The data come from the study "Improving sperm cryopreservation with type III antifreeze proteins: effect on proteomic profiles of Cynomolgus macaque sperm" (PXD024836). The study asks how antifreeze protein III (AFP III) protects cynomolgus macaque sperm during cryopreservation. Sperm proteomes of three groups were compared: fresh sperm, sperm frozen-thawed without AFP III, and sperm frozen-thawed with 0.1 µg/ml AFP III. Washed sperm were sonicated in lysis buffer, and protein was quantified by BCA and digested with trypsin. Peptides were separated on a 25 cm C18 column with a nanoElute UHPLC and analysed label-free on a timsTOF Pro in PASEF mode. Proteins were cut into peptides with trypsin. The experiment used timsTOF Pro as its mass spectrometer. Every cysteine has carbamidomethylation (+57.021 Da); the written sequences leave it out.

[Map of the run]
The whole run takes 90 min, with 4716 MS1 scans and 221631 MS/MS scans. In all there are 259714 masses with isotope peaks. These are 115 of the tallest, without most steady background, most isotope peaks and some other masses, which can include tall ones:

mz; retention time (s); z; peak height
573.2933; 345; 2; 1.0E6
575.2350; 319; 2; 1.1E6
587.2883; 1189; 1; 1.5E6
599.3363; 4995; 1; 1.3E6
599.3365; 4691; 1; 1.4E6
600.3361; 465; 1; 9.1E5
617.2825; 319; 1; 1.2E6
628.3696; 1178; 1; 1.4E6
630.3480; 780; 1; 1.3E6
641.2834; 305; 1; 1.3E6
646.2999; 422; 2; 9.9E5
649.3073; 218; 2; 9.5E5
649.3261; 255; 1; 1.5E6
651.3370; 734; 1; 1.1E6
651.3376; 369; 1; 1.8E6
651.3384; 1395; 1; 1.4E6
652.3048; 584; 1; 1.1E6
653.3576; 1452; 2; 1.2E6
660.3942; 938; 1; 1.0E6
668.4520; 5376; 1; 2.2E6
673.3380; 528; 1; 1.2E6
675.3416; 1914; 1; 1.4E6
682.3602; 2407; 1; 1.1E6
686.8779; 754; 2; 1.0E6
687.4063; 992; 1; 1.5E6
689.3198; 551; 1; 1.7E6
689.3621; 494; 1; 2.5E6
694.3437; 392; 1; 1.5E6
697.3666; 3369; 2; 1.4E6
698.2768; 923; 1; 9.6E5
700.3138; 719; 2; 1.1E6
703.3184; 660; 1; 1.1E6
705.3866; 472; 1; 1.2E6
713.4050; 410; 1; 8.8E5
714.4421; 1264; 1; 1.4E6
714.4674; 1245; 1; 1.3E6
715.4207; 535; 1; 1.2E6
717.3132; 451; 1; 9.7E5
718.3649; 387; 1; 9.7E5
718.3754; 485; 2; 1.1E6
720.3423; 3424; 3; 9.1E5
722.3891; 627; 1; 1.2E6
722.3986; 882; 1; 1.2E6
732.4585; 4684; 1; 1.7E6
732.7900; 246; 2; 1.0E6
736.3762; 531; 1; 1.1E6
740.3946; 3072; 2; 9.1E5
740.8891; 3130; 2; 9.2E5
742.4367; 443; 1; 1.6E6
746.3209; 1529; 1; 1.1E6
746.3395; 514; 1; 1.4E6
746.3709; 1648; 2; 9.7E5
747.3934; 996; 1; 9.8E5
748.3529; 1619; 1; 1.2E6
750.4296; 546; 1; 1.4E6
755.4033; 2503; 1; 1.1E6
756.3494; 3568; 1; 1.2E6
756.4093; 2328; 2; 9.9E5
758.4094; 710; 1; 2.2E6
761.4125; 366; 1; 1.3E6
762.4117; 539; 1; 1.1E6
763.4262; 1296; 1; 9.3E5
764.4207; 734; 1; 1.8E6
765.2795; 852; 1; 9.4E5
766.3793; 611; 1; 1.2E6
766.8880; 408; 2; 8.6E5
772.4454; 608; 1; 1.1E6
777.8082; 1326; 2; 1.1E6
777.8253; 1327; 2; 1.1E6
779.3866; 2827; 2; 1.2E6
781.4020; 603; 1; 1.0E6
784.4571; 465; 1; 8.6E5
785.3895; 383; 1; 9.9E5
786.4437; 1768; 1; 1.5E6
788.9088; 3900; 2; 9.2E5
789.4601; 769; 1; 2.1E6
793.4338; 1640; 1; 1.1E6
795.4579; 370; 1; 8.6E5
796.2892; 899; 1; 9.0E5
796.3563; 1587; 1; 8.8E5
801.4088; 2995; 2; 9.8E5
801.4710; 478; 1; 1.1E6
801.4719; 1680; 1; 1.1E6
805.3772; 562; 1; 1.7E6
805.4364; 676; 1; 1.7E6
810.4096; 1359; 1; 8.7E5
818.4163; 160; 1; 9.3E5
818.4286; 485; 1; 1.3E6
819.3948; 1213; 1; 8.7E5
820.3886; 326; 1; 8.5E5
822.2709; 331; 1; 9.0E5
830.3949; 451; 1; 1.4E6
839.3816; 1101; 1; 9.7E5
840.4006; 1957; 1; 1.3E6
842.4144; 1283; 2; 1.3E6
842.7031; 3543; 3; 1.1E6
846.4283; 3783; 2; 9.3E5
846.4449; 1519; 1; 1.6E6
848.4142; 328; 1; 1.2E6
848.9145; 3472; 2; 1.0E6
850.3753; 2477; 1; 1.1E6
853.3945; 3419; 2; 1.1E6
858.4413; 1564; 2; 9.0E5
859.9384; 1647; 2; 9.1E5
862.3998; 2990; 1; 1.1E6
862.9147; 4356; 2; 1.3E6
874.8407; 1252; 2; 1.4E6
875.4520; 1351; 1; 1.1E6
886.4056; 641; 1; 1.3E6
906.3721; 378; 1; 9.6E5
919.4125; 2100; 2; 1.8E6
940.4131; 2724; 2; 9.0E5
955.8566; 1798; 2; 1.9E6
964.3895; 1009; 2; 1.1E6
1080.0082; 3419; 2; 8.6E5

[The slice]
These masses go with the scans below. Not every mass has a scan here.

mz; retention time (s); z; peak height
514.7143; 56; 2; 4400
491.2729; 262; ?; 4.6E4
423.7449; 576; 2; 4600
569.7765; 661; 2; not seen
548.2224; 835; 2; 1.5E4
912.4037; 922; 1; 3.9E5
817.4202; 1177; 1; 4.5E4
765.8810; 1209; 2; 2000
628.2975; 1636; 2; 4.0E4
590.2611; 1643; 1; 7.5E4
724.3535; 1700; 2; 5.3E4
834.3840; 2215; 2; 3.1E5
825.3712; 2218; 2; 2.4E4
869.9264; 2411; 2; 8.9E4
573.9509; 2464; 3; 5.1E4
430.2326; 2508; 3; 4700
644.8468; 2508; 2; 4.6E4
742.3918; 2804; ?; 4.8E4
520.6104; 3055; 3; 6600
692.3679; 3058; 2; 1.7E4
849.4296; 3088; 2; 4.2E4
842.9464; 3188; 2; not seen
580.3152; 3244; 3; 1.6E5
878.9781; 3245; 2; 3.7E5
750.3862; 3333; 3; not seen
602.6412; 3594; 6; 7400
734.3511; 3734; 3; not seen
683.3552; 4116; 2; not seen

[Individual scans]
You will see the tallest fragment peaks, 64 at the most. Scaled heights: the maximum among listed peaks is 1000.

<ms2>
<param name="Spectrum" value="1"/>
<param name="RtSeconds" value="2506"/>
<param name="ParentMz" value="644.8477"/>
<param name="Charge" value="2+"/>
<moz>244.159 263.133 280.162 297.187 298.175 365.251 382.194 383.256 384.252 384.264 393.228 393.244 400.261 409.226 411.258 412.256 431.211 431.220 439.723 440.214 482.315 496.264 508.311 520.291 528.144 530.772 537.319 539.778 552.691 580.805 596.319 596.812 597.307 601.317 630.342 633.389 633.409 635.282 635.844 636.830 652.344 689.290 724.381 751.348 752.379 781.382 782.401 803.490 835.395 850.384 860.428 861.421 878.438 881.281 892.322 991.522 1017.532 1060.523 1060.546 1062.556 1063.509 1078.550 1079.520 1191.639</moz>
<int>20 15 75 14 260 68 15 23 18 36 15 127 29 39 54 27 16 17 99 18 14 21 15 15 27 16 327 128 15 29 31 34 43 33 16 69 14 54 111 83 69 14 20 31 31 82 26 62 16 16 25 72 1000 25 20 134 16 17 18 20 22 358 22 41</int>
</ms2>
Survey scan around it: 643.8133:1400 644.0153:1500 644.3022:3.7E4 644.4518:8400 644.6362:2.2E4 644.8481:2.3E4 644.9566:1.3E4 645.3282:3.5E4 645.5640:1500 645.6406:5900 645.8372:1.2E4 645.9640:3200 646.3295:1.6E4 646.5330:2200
Hits:
1. PISLPEDHRPK (prob. 0.99)
Assignments:
244.159	y2
400.261	y3
537.319	y4
652.344	y5
781.382	y6
878.438	y7
439.723	y7(2+)
991.522	y8
496.264	y8(2+)
1078.550	y9
539.778	y9(2+)
1191.639	y10
596.319	y10(2+)
298.175	b3
411.258	b4
508.311	b5
752.379	b7
520.291	y4-NH3
382.194	y6-H2O(2+)
860.428	y7-H2O
861.421	y7-NH3
431.211	y7-NH3(2+)
1060.546	y9-H2O
530.772	y9-H2O(2+)
280.162	b3-H2O
393.244	b4-H2O
724.381	a7
635.844	precursor-H2O(2+)
635.282	internal PEDHR

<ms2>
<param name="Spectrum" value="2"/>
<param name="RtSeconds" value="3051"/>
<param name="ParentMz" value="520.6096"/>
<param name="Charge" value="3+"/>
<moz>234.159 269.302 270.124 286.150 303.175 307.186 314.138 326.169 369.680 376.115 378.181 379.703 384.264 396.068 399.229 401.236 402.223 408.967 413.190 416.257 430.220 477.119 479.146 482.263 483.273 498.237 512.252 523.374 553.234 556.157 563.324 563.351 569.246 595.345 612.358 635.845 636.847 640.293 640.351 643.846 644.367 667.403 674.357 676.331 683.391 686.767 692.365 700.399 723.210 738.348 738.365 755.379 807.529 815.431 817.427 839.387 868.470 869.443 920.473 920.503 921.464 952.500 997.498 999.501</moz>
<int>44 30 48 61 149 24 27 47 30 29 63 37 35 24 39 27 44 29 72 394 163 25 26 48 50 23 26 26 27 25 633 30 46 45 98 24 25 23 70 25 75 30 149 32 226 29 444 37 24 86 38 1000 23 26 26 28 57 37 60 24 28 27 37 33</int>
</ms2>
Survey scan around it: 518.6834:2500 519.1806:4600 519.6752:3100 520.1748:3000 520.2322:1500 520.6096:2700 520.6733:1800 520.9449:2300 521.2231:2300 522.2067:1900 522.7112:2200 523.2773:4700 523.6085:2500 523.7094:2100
Hits:
1. CLRPLDIEFLQR (prob. 0.99)
Assignments:
303.175	y2
416.257	y3
563.324	y4
692.365	y5
920.473	y7
700.399	y11(2+)
430.220	b3
640.351	b5
755.379	b6
997.498	b8
286.150	y2-NH3
399.229	y3-NH3
674.357	y5-H2O
413.190	b3-NH3
738.348	b6-NH3
369.680	b6-NH3(2+)
402.223	a3
612.358	a5
326.169	internal PLD
482.263	internal RPLD

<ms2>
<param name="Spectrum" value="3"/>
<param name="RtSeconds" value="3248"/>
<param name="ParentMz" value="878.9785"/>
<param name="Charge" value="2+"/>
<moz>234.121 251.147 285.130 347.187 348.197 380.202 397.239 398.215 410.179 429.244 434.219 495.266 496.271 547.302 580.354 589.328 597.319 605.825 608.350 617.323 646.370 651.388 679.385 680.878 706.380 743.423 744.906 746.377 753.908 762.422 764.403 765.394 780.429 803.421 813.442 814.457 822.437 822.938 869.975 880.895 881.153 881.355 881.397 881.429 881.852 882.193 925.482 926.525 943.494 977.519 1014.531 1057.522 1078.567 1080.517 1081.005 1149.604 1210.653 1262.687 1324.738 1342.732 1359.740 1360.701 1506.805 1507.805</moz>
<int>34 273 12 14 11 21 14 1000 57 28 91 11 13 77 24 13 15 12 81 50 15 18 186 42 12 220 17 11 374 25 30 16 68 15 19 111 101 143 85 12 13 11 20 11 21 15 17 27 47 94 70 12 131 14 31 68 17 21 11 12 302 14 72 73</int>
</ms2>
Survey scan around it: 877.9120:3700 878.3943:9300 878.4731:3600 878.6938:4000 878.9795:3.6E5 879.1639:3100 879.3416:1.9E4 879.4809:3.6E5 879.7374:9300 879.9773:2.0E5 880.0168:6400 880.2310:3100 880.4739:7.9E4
Hits:
1. IHFPLATYAPVISAEK (prob. 0.99)
Assignments:
347.187	y3
434.219	y4
547.302	y5
646.370	y6
743.423	y7
814.457	y8
977.519	y9
1078.567	y10
1149.604	y11
1262.687	y12
1359.740	y13
1506.805	y14
753.908	y14(2+)
822.437	y15(2+)
251.147	b2
398.215	b3
495.266	b4
608.350	b5
679.385	b6
780.429	b7
943.494	b8
1014.531	b9
1210.653	b11
605.825	b11(2+)
744.906	y14-H2O(2+)
380.202	b3-H2O
762.422	b7-H2O
925.482	b8-H2O
580.354	a5
651.388	a6
869.975	precursor-H2O(2+)
285.130	internal HF
397.239	internal PVIS
429.244	internal FPLA
597.319	internal PVISAE
617.323	internal PLATYA
822.938	y15(2+) iso1
1507.805	y14 iso1

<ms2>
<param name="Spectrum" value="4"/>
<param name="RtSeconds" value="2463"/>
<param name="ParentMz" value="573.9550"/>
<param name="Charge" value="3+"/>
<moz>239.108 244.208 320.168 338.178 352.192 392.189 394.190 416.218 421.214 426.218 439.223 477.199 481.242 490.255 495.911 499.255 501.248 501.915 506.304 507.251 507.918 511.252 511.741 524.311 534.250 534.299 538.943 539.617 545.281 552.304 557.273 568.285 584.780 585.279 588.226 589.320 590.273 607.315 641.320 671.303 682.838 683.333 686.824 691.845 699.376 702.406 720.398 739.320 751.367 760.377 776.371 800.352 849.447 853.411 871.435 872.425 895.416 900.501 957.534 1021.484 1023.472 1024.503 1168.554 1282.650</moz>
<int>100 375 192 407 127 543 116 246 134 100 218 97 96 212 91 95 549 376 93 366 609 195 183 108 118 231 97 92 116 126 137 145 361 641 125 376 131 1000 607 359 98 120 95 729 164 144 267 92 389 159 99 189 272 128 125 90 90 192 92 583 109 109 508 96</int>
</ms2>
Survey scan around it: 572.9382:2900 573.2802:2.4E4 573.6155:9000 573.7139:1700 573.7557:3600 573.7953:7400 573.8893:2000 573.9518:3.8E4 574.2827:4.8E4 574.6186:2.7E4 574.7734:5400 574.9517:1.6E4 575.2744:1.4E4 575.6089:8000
Hits: unassigned

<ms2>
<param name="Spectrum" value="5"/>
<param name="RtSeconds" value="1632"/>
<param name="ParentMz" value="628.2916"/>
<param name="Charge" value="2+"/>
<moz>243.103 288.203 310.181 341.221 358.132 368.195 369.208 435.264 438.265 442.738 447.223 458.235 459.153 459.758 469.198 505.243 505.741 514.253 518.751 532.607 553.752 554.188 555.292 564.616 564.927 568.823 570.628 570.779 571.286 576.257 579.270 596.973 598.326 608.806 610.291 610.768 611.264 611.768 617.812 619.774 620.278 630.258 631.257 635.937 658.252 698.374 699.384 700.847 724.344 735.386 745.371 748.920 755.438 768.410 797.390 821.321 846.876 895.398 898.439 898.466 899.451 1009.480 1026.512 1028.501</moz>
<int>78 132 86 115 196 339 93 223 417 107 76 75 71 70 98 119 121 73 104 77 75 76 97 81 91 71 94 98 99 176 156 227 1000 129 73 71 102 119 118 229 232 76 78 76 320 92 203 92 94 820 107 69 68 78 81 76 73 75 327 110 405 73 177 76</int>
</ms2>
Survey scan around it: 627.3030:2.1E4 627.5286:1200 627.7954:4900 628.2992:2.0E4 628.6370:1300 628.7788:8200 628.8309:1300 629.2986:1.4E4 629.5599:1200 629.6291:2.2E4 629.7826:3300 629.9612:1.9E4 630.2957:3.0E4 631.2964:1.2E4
Hits:
1. DNQYHYFLR (prob. 0.99)
Assignments:
288.203	y2
435.264	y3
598.326	y4
735.386	y5
368.195	y5(2+)
898.466	y6
1026.512	y7
570.779	y8(2+)
358.132	b3
658.252	b5
821.321	b6
1009.480	y7-NH3
505.243	y7-NH3(2+)
630.258	a5
619.774	precursor-NH3(2+)
505.741	y7-NH3(2+) iso1
571.286	y8(2+) iso1
620.278	precursor-NH3(2+) iso1

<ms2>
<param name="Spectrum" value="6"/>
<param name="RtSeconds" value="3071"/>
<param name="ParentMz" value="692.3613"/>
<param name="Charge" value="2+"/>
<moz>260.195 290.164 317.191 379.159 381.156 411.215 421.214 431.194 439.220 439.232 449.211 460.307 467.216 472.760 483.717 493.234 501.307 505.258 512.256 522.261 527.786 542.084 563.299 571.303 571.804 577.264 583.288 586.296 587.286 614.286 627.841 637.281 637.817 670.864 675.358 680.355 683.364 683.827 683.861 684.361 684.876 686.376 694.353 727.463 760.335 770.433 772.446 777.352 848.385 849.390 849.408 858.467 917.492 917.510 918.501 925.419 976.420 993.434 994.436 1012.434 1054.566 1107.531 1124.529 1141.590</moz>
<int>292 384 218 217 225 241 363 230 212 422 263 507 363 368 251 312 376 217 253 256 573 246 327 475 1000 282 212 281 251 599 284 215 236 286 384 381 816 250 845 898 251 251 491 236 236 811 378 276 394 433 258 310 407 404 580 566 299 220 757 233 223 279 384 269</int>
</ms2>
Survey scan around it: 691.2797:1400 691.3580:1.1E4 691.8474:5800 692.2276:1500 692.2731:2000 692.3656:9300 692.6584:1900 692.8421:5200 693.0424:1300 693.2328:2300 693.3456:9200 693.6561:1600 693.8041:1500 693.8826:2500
Hits:
1. ELSHFYFSIIK (prob. 0.99)
Assignments:
260.195	y2
460.307	y4
770.433	y6
917.510	y7
1054.566	y8
527.786	y8(2+)
1141.590	y9
571.303	y9(2+)
627.841	y10(2+)
467.216	b4
614.286	b5
777.352	b6
1124.529	b9
449.211	b4-H2O
993.434	b8-H2O
586.296	a5
683.364	precursor-H2O(2+)
683.861	precursor-NH3(2+)
684.361	precursor-NH3(2+) iso1

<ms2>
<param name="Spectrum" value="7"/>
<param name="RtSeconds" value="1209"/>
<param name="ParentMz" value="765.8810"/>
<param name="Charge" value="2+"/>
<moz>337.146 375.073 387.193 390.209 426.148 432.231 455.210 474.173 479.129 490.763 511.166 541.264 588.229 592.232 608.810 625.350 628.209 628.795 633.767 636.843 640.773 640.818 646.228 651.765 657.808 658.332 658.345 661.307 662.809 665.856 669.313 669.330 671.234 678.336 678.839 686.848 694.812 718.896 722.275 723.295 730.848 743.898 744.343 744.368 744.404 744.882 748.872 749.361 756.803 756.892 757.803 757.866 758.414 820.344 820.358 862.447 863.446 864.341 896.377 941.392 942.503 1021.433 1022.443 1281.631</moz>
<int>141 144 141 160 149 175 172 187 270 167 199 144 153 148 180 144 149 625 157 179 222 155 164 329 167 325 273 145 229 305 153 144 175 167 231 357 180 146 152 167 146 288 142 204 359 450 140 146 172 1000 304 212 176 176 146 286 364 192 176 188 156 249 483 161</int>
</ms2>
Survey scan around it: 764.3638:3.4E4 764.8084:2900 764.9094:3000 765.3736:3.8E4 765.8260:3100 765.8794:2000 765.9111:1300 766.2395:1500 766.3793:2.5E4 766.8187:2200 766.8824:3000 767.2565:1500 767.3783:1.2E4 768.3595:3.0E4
Hits:
1. SAGPGQK(+43.01)LTESVGEK (prob. 0.40)
Assignments:
749.361	y7
862.447	y8
658.345	y12(2+)
686.848	y13(2+)
669.330	b7
678.336	y13-NH3(2+)
541.264	b11-H2O(2+)
756.892	precursor-H2O(2+)
678.839	y13-NH3(2+) iso1

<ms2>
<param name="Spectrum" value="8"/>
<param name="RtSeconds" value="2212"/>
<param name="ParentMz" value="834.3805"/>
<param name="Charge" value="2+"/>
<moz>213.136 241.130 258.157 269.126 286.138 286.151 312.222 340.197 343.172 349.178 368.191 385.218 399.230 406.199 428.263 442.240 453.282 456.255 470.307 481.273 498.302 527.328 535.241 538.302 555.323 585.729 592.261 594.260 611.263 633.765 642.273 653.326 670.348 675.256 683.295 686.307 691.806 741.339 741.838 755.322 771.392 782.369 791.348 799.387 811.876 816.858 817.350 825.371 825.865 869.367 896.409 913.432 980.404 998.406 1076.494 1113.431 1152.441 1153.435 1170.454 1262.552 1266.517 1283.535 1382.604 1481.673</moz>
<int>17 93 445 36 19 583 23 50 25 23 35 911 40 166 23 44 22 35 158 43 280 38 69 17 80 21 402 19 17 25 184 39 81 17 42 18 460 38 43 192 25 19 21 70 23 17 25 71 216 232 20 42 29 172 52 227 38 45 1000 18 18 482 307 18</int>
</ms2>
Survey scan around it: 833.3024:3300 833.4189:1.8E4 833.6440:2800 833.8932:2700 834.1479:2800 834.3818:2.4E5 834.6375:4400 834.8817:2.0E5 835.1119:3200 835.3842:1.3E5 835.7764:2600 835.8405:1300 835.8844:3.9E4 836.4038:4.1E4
Hits:
1. WVVIGDENYGEGSSR (prob. 0.99)
Assignments:
349.178	y3
406.199	y4
535.241	y5
592.261	y6
755.322	y7
869.367	y8
998.406	y9
1113.431	y10
1170.454	y11
585.729	y11(2+)
1283.535	y12
642.273	y12(2+)
1382.604	y13
691.806	y13(2+)
1481.673	y14
741.339	y14(2+)
286.151	b2
385.218	b3
498.302	b4
555.323	b5
670.348	b6
799.387	b7
913.432	b8
1076.494	b9
1262.552	b11
980.404	y9-H2O
1152.441	y11-H2O
1153.435	y11-NH3
1266.517	y12-NH3
683.295	y13-NH3(2+)
896.409	b8-NH3
258.157	a2
470.307	a4
527.328	a5
771.392	a7
825.371	precursor-H2O(2+)
825.865	precursor-NH3(2+)
286.138	internal IGD
312.222	internal VVI
741.838	y14(2+) iso1

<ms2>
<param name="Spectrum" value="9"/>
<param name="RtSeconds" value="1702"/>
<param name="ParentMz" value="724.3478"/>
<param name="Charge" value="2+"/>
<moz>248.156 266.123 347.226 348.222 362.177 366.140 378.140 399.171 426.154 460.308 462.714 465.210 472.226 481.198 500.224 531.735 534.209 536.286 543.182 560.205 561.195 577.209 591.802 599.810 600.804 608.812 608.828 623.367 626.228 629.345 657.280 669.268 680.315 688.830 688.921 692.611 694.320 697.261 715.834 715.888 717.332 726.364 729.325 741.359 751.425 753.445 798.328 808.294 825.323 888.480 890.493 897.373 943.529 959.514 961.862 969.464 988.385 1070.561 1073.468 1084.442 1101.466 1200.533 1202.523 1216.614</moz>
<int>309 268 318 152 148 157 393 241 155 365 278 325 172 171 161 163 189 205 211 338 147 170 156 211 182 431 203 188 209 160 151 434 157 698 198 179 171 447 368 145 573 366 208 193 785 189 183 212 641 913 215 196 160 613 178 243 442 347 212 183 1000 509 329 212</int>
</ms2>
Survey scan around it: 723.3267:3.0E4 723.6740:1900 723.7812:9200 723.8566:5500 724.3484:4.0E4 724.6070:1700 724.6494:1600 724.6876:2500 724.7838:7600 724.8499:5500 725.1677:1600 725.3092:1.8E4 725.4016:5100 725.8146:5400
Hits:
1. ACEQAHQYLVTK (prob. 0.99)
Assignments:
248.156	y2
347.226	y3
460.308	y4
623.367	y5
751.425	y6
888.480	y7
959.514	y8
1216.614	y10
608.812	y10(2+)
688.830	y11(2+)
560.205	b5
697.261	b6
825.323	b7
988.385	b8
1101.466	b9
1200.533	b10
1070.561	y9-NH3
599.810	y10-H2O(2+)
680.315	y11-NH3(2+)
543.182	b5-NH3
808.294	b7-NH3
1084.442	b9-NH3
669.268	a6
1073.468	a9
715.834	precursor-NH3(2+)
266.123	internal HQ

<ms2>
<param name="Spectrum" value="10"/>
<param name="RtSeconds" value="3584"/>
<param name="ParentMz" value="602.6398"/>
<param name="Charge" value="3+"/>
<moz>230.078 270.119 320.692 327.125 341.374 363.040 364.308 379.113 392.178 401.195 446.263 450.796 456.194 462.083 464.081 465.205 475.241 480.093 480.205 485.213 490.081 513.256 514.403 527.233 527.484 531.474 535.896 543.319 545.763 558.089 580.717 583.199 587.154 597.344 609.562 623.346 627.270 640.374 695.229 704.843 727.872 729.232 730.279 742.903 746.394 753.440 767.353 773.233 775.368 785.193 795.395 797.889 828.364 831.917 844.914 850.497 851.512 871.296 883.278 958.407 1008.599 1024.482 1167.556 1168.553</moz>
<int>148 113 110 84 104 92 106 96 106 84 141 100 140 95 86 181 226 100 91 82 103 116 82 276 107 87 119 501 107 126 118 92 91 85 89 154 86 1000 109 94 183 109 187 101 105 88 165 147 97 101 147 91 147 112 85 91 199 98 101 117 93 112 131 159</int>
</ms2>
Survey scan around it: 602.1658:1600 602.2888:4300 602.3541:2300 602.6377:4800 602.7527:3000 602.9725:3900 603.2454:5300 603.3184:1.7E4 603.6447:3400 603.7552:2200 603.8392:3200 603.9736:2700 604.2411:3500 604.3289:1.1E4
Hits:
1. EAMNKQPAGFREGITR with an M+1 precursor (prob. 0.35)
Assignments:
446.263	y4

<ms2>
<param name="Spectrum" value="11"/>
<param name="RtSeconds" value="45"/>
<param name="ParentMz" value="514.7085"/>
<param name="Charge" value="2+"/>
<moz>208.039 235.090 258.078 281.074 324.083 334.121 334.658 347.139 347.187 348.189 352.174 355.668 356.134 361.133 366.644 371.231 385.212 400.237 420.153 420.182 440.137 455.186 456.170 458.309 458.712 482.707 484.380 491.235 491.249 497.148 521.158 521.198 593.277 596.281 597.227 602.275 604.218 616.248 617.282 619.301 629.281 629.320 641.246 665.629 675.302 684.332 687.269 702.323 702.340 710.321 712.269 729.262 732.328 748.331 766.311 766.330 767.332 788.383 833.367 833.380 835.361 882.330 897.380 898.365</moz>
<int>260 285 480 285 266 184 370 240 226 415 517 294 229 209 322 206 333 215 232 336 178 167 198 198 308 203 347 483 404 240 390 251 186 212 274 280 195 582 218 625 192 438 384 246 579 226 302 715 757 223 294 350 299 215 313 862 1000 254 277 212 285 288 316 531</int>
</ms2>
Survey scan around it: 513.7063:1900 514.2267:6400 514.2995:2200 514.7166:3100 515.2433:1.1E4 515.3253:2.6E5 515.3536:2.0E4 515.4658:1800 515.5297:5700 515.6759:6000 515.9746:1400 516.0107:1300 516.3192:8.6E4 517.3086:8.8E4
Hits:
1. MMM(+15.99)QSGEAK (prob. 0.95)
Assignments:
347.187	y3
491.249	y5
619.301	y6
766.330	y7
897.380	y8
882.330	b8
602.275	y6-NH3
702.340	y7-CH4SO
748.331	y7-H2O
833.380	y8-CH4SO
521.158	b4-NH3
235.090	a2

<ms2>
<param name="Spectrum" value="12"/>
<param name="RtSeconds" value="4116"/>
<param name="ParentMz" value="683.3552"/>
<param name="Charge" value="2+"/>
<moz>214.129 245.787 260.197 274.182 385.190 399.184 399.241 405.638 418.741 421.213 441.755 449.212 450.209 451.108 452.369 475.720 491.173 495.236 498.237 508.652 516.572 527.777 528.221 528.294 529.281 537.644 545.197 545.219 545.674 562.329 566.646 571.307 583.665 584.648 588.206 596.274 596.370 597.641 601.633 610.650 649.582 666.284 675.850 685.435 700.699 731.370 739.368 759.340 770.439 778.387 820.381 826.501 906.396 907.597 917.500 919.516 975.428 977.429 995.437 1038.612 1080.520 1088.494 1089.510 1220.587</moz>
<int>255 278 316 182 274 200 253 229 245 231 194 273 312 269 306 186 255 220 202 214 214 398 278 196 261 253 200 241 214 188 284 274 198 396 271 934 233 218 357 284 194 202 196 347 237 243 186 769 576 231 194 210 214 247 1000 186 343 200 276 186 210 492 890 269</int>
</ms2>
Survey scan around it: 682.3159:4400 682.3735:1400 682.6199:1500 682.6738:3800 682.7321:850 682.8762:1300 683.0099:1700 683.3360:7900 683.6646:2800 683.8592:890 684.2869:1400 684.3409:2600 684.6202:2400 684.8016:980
Against scan 6, this peptide measures about 18.01 Da lighter. Recurring here: that scan's y2, y6, y7, y8(2+) and y9(2+). Moved by the same mass: scan 6's b4 to 449.212, b5 to 596.274, b6 to 759.340.
Hits:
1. (-18.01)-ELSHFYFSIIK (prob. 0.55)
Assignments:
260.197	y2
770.439	y6
917.500	y7
527.777	y8(2+)
571.307	y9(2+)
449.212	b4
596.274	b5
759.340	b6
906.396	b7
975.428	b8-H2O
1088.494	b9-H2O

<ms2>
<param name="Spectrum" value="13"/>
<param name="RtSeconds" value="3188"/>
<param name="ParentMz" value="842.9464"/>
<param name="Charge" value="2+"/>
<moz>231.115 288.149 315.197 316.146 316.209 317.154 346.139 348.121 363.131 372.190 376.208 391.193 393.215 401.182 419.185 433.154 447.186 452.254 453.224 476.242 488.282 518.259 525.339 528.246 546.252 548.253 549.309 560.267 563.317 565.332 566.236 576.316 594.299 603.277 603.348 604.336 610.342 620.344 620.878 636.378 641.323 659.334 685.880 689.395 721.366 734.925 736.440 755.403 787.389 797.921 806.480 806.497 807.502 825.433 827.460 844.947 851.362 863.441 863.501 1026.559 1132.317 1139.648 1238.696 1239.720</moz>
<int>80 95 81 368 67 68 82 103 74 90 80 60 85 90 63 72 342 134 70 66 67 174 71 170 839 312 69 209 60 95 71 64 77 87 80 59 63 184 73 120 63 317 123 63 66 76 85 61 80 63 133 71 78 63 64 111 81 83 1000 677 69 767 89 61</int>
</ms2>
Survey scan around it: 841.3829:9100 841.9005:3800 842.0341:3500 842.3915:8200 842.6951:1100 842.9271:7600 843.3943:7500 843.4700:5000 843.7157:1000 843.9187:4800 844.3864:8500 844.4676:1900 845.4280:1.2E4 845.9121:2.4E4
Hits:
1. TDVMVIYGAVALHAPK (prob. 0.99)
Assignments:
315.197	y3
452.254	y4
565.332	y5
636.378	y6
806.480	y8
863.501	y9
1026.559	y10
1139.648	y11
1238.696	y12
734.925	y14(2+)
316.146	b3
447.186	b4
546.252	b5
659.334	b6
721.366	b14(2+)
528.246	b5-H2O
641.323	b6-H2O
288.149	a3
518.259	a5
231.115	internal VM
346.139	internal DVM
391.193	internal YGAV

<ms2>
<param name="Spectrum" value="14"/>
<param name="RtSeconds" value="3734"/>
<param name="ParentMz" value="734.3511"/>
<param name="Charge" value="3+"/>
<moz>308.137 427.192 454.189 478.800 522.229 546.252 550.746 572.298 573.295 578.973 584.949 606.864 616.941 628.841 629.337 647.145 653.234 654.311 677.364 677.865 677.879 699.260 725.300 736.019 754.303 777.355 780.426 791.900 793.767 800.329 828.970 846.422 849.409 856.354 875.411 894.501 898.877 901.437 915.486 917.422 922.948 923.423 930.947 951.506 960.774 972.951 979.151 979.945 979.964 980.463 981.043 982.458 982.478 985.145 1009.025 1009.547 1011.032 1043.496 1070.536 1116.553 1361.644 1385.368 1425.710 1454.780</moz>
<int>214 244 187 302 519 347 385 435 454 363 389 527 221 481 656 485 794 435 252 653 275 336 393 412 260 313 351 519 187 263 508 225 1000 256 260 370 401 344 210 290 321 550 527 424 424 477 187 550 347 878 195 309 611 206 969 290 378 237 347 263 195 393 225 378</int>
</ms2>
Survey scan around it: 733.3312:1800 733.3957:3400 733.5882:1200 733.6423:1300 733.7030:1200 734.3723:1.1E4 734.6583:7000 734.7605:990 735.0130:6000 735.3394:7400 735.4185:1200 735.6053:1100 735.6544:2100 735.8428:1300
Hits:
1. EINFDDNPLLRPPMEICK (prob. 0.90)
Assignments:
777.355	y6
572.298	y9(2+)
628.841	y10(2+)
677.364	y11(2+)
791.900	y13(2+)
849.409	y14(2+)
922.948	y15(2+)
979.964	y16(2+)
629.337	y10(2+) iso1

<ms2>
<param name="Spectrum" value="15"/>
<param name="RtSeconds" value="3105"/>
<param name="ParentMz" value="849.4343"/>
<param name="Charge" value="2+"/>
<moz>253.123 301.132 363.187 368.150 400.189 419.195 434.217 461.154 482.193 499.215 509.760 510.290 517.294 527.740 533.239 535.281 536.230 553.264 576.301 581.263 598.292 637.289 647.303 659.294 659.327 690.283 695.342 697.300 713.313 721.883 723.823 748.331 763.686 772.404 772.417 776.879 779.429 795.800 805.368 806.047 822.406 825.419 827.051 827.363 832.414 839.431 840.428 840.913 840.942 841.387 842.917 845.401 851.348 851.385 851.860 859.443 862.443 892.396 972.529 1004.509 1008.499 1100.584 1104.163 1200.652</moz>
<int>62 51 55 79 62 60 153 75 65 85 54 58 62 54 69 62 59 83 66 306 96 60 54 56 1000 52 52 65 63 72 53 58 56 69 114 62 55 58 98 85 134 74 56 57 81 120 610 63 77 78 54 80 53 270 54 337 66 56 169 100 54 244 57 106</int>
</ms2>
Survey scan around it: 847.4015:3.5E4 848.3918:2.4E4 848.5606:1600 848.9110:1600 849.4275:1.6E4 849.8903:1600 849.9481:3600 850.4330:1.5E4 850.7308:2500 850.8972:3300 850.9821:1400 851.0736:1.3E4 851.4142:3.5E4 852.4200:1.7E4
Hits:
1. QQQNVQLSLPQATDK (prob. 0.99)
Assignments:
363.187	y3
434.217	y4
659.327	y6
772.417	y7
859.443	y8
972.529	y9
1100.584	y10
499.215	b4
598.292	b5
839.431	b7
368.150	b3-NH3
482.193	b4-NH3
581.263	b5-NH3
822.406	b7-NH3
840.428	precursor-H2O(2+)
840.942	precursor-NH3(2+)

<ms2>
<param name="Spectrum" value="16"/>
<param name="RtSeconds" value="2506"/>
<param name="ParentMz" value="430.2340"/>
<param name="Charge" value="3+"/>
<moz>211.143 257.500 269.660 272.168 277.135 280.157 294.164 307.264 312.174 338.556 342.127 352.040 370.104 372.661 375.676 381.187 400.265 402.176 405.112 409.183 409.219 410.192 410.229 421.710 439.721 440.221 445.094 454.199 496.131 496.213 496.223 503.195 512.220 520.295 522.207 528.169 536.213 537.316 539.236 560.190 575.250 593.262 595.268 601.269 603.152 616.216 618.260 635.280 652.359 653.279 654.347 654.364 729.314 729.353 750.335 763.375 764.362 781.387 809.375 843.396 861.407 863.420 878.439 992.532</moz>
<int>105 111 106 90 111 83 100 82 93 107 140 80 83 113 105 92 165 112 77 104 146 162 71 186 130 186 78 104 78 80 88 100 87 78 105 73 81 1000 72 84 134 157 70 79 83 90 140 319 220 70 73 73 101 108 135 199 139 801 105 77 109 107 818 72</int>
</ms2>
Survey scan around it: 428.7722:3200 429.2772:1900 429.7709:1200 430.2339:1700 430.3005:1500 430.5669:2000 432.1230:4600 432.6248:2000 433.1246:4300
The same neutral mass as scan 1, at another charge and at about the same time. Shared peaks include that scan's y3, y4, y5, y6, y7 and y7(2+).
Hits:
1. PISLPEDHRPK (prob. 0.99)
Assignments:
400.265	y3
537.316	y4
652.359	y5
781.387	y6
878.439	y7
439.721	y7(2+)
211.143	b2
520.295	y4-NH3
763.375	y6-H2O
764.362	y6-NH3
861.407	y7-NH3
280.157	b3-H2O
294.164	internal HR
342.127	internal PED
635.280	internal PEDHR

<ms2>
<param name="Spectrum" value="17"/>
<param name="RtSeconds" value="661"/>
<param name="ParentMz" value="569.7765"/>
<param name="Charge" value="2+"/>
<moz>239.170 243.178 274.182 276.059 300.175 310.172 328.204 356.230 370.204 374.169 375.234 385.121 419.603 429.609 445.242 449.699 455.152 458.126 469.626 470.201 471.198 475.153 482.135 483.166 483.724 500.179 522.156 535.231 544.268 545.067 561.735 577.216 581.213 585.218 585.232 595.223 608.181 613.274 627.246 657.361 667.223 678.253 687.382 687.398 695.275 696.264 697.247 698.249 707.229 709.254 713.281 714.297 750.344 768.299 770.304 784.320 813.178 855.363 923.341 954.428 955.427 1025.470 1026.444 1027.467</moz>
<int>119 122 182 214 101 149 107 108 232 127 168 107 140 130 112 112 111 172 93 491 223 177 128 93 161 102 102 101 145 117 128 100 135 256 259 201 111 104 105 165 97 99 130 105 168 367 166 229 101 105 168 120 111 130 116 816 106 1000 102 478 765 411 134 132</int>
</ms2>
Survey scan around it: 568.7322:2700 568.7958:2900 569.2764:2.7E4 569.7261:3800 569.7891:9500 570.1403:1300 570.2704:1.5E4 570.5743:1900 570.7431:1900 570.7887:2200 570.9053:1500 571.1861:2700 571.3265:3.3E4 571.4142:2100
Hits:
1. IAVAAQN(+0.98)CYK (prob. 0.99)
Assignments:
310.172	y2
470.201	y3
585.232	y4
713.281	y5
784.320	y6
855.363	y7
954.428	y8
1025.470	y9
696.264	y5-NH3
370.204	internal VAAQ
475.153	internal AQN(+0.98)C

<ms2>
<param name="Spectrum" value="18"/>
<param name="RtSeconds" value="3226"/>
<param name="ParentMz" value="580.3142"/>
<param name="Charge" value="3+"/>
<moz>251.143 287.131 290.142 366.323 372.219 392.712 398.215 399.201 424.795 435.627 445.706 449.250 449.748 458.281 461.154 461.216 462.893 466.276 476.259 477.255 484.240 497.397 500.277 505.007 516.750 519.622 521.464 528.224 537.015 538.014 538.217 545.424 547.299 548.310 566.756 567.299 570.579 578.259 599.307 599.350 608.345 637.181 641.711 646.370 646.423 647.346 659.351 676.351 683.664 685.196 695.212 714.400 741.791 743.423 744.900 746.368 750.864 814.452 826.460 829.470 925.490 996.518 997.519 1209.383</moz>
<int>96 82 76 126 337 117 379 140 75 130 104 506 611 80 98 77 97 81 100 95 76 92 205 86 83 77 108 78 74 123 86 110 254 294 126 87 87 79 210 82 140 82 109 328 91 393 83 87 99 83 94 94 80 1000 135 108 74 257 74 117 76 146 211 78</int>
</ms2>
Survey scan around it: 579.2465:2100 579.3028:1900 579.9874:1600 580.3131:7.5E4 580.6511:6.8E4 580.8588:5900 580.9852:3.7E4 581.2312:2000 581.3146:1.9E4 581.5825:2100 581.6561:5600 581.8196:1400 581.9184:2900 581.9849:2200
Hits:
1. IHFPLAT(-18.01)YAPVISAEK (prob. 0.40)
Assignments:
547.299	y5
646.370	y6
743.423	y7
372.219	y7(2+)
814.452	y8
744.900	y14(2+)
251.143	b2
398.215	b3
608.345	b5
925.490	b8
996.518	b9
477.255	b4-H2O

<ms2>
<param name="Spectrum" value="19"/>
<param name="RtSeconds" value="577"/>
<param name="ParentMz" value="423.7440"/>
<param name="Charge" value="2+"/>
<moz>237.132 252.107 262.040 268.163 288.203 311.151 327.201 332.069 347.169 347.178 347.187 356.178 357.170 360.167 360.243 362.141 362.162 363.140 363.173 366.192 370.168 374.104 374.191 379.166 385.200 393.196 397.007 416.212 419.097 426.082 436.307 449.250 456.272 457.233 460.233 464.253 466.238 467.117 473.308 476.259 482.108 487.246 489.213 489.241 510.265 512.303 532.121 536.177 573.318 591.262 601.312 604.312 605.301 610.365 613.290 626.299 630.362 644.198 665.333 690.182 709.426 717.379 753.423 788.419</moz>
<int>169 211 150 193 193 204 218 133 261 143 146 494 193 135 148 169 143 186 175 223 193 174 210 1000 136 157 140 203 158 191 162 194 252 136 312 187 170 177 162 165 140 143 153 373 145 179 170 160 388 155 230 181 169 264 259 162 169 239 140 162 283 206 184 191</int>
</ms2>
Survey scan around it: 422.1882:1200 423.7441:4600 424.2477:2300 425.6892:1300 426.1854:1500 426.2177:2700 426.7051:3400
Hits:
1. HVHNLVK (prob. 0.45)
Assignments:
473.308	y4
610.365	y5
709.426	y6
237.132	b2
374.191	b3
601.312	b5
456.272	y4-NH3
356.178	b3-H2O
573.318	a5

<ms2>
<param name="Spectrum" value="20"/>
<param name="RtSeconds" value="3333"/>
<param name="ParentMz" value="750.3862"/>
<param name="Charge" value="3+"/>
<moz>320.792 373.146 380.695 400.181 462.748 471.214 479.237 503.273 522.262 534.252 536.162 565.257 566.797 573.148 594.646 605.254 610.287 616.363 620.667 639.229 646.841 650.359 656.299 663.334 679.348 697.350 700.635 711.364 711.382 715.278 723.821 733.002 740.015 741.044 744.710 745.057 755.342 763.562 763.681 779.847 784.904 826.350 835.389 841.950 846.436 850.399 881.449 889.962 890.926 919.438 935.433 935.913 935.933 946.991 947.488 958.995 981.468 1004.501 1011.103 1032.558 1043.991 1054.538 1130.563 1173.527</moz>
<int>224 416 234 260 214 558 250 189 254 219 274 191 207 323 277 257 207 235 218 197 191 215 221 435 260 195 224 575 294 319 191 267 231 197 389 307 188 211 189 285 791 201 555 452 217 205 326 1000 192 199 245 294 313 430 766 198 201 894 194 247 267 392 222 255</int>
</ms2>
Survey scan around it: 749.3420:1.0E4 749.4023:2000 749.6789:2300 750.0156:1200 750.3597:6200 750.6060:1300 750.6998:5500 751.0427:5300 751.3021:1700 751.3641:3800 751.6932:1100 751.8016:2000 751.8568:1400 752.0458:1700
Hits:
1. AAVDNPIFYKPNTAMLLGDAK (prob. 0.90)
Assignments:
503.273	y5
616.363	y6
1130.563	y11
711.382	y13(2+)
784.904	y14(2+)
889.962	y16(2+)
946.991	y17(2+)
1004.501	y18(2+)
471.214	b5
958.995	b18(2+)
881.449	y16-NH3(2+)
663.334	b7-H2O
744.710	precursor-NH3(3+)
400.181	internal AVDN
947.488	y17(2+) iso1

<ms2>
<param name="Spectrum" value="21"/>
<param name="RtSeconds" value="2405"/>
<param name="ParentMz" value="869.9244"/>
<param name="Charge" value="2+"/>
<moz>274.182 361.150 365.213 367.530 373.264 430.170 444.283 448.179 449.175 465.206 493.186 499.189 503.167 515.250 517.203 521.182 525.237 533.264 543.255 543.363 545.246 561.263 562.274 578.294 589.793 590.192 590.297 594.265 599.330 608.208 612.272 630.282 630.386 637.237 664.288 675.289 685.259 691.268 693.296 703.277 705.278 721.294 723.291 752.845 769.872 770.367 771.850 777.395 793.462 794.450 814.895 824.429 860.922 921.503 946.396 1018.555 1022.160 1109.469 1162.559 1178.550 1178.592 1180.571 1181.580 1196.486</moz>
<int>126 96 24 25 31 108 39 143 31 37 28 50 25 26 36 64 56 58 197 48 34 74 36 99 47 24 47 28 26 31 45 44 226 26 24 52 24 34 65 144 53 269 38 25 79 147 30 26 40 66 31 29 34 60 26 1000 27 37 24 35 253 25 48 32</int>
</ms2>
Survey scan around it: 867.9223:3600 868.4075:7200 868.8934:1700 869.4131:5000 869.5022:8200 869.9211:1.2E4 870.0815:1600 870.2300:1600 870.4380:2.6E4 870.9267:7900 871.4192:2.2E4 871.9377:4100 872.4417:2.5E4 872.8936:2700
Hits:
1. LSCSLCPQYSVAVVR (prob. 0.99)
Assignments:
274.182	y2
444.283	y4
543.363	y5
630.386	y6
793.462	y7
921.503	y8
1018.555	y9
1178.592	y10
589.793	y10(2+)
769.872	y13(2+)
361.150	b3
448.179	b4
561.263	b5
721.294	b6
946.396	b8
1109.469	b9
1196.486	b10
430.170	b4-H2O
543.255	b5-H2O
703.277	b6-H2O
693.296	a6
860.922	precursor-H2O(2+)
521.182	internal CSLC
590.297	y10(2+) iso1
770.367	y13(2+) iso1

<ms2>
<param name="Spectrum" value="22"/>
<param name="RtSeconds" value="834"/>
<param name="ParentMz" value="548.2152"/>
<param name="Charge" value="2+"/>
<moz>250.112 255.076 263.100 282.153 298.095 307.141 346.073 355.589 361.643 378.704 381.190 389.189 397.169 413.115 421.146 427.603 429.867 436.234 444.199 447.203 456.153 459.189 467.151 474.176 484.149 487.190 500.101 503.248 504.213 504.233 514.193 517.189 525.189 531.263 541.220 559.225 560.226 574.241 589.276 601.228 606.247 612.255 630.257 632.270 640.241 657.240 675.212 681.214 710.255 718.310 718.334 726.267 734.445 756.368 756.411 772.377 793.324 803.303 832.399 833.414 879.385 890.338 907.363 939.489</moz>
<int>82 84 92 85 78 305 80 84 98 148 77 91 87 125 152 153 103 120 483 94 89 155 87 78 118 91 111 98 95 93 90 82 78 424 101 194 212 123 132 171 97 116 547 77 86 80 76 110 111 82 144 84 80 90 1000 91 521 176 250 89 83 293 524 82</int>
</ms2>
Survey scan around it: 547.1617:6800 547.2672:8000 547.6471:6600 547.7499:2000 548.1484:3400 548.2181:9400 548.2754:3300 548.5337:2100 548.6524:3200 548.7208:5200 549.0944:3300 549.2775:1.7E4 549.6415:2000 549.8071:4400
Hits:
1. GMNYADHCK (prob. 0.99)
Assignments:
307.141	y2
444.199	y3
559.225	y4
630.257	y5
793.324	y6
397.169	y6(2+)
907.363	y7
541.220	y4-H2O
612.255	y5-H2O
890.338	y7-NH3
487.190	internal YADH

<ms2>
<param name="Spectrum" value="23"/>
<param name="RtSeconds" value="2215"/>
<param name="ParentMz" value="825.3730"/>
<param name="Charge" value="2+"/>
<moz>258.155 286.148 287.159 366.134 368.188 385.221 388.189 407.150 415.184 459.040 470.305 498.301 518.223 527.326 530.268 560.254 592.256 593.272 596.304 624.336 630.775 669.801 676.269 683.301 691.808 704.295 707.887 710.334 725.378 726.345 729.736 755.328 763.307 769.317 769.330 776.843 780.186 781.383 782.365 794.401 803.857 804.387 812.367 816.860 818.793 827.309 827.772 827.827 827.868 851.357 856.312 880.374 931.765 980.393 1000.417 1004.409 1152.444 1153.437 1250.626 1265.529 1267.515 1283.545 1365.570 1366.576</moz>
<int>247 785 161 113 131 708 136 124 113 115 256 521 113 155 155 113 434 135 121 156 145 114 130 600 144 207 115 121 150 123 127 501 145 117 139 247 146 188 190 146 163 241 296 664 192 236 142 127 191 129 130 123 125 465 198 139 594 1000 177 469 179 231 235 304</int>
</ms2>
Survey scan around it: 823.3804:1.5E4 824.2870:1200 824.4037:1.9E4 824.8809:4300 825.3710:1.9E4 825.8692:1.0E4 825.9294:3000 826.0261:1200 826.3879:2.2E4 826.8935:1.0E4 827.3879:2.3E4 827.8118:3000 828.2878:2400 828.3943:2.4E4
Hits: unidentified

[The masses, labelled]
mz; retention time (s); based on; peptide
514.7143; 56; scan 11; MMM(+15.99)QSGEAK
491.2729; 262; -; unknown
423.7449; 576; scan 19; HVHNLVK (only a guess)
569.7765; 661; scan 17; IAVAAQN(+0.98)CYK
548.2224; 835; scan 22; GMNYADHCK
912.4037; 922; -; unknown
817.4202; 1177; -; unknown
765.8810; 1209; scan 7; SAGPGQK(+43.01)LTESVGEK (only a guess)
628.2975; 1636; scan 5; DNQYHYFLR
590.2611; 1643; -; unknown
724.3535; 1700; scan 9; ACEQAHQYLVTK
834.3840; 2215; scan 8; WVVIGDENYGEGSSR
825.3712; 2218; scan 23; unknown
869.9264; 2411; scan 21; LSCSLCPQYSVAVVR
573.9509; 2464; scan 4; unknown
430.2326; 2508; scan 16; PISLPEDHRPK
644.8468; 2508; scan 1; PISLPEDHRPK
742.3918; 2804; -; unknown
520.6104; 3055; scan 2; CLRPLDIEFLQR
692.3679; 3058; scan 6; ELSHFYFSIIK
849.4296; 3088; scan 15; QQQNVQLSLPQATDK
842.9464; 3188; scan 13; TDVMVIYGAVALHAPK
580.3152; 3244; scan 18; IHFPLAT(-18.01)YAPVISAEK (only a guess)
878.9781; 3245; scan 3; IHFPLATYAPVISAEK
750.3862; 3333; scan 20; AAVDNPIFYKPNTAMLLGDAK
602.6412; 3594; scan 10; EAMNKQPAGFREGITR with an M+1 precursor (only a guess)
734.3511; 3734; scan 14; EINFDDNPLLRPPMEICK
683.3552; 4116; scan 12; (-18.01)-ELSHFYFSIIK (uncertain)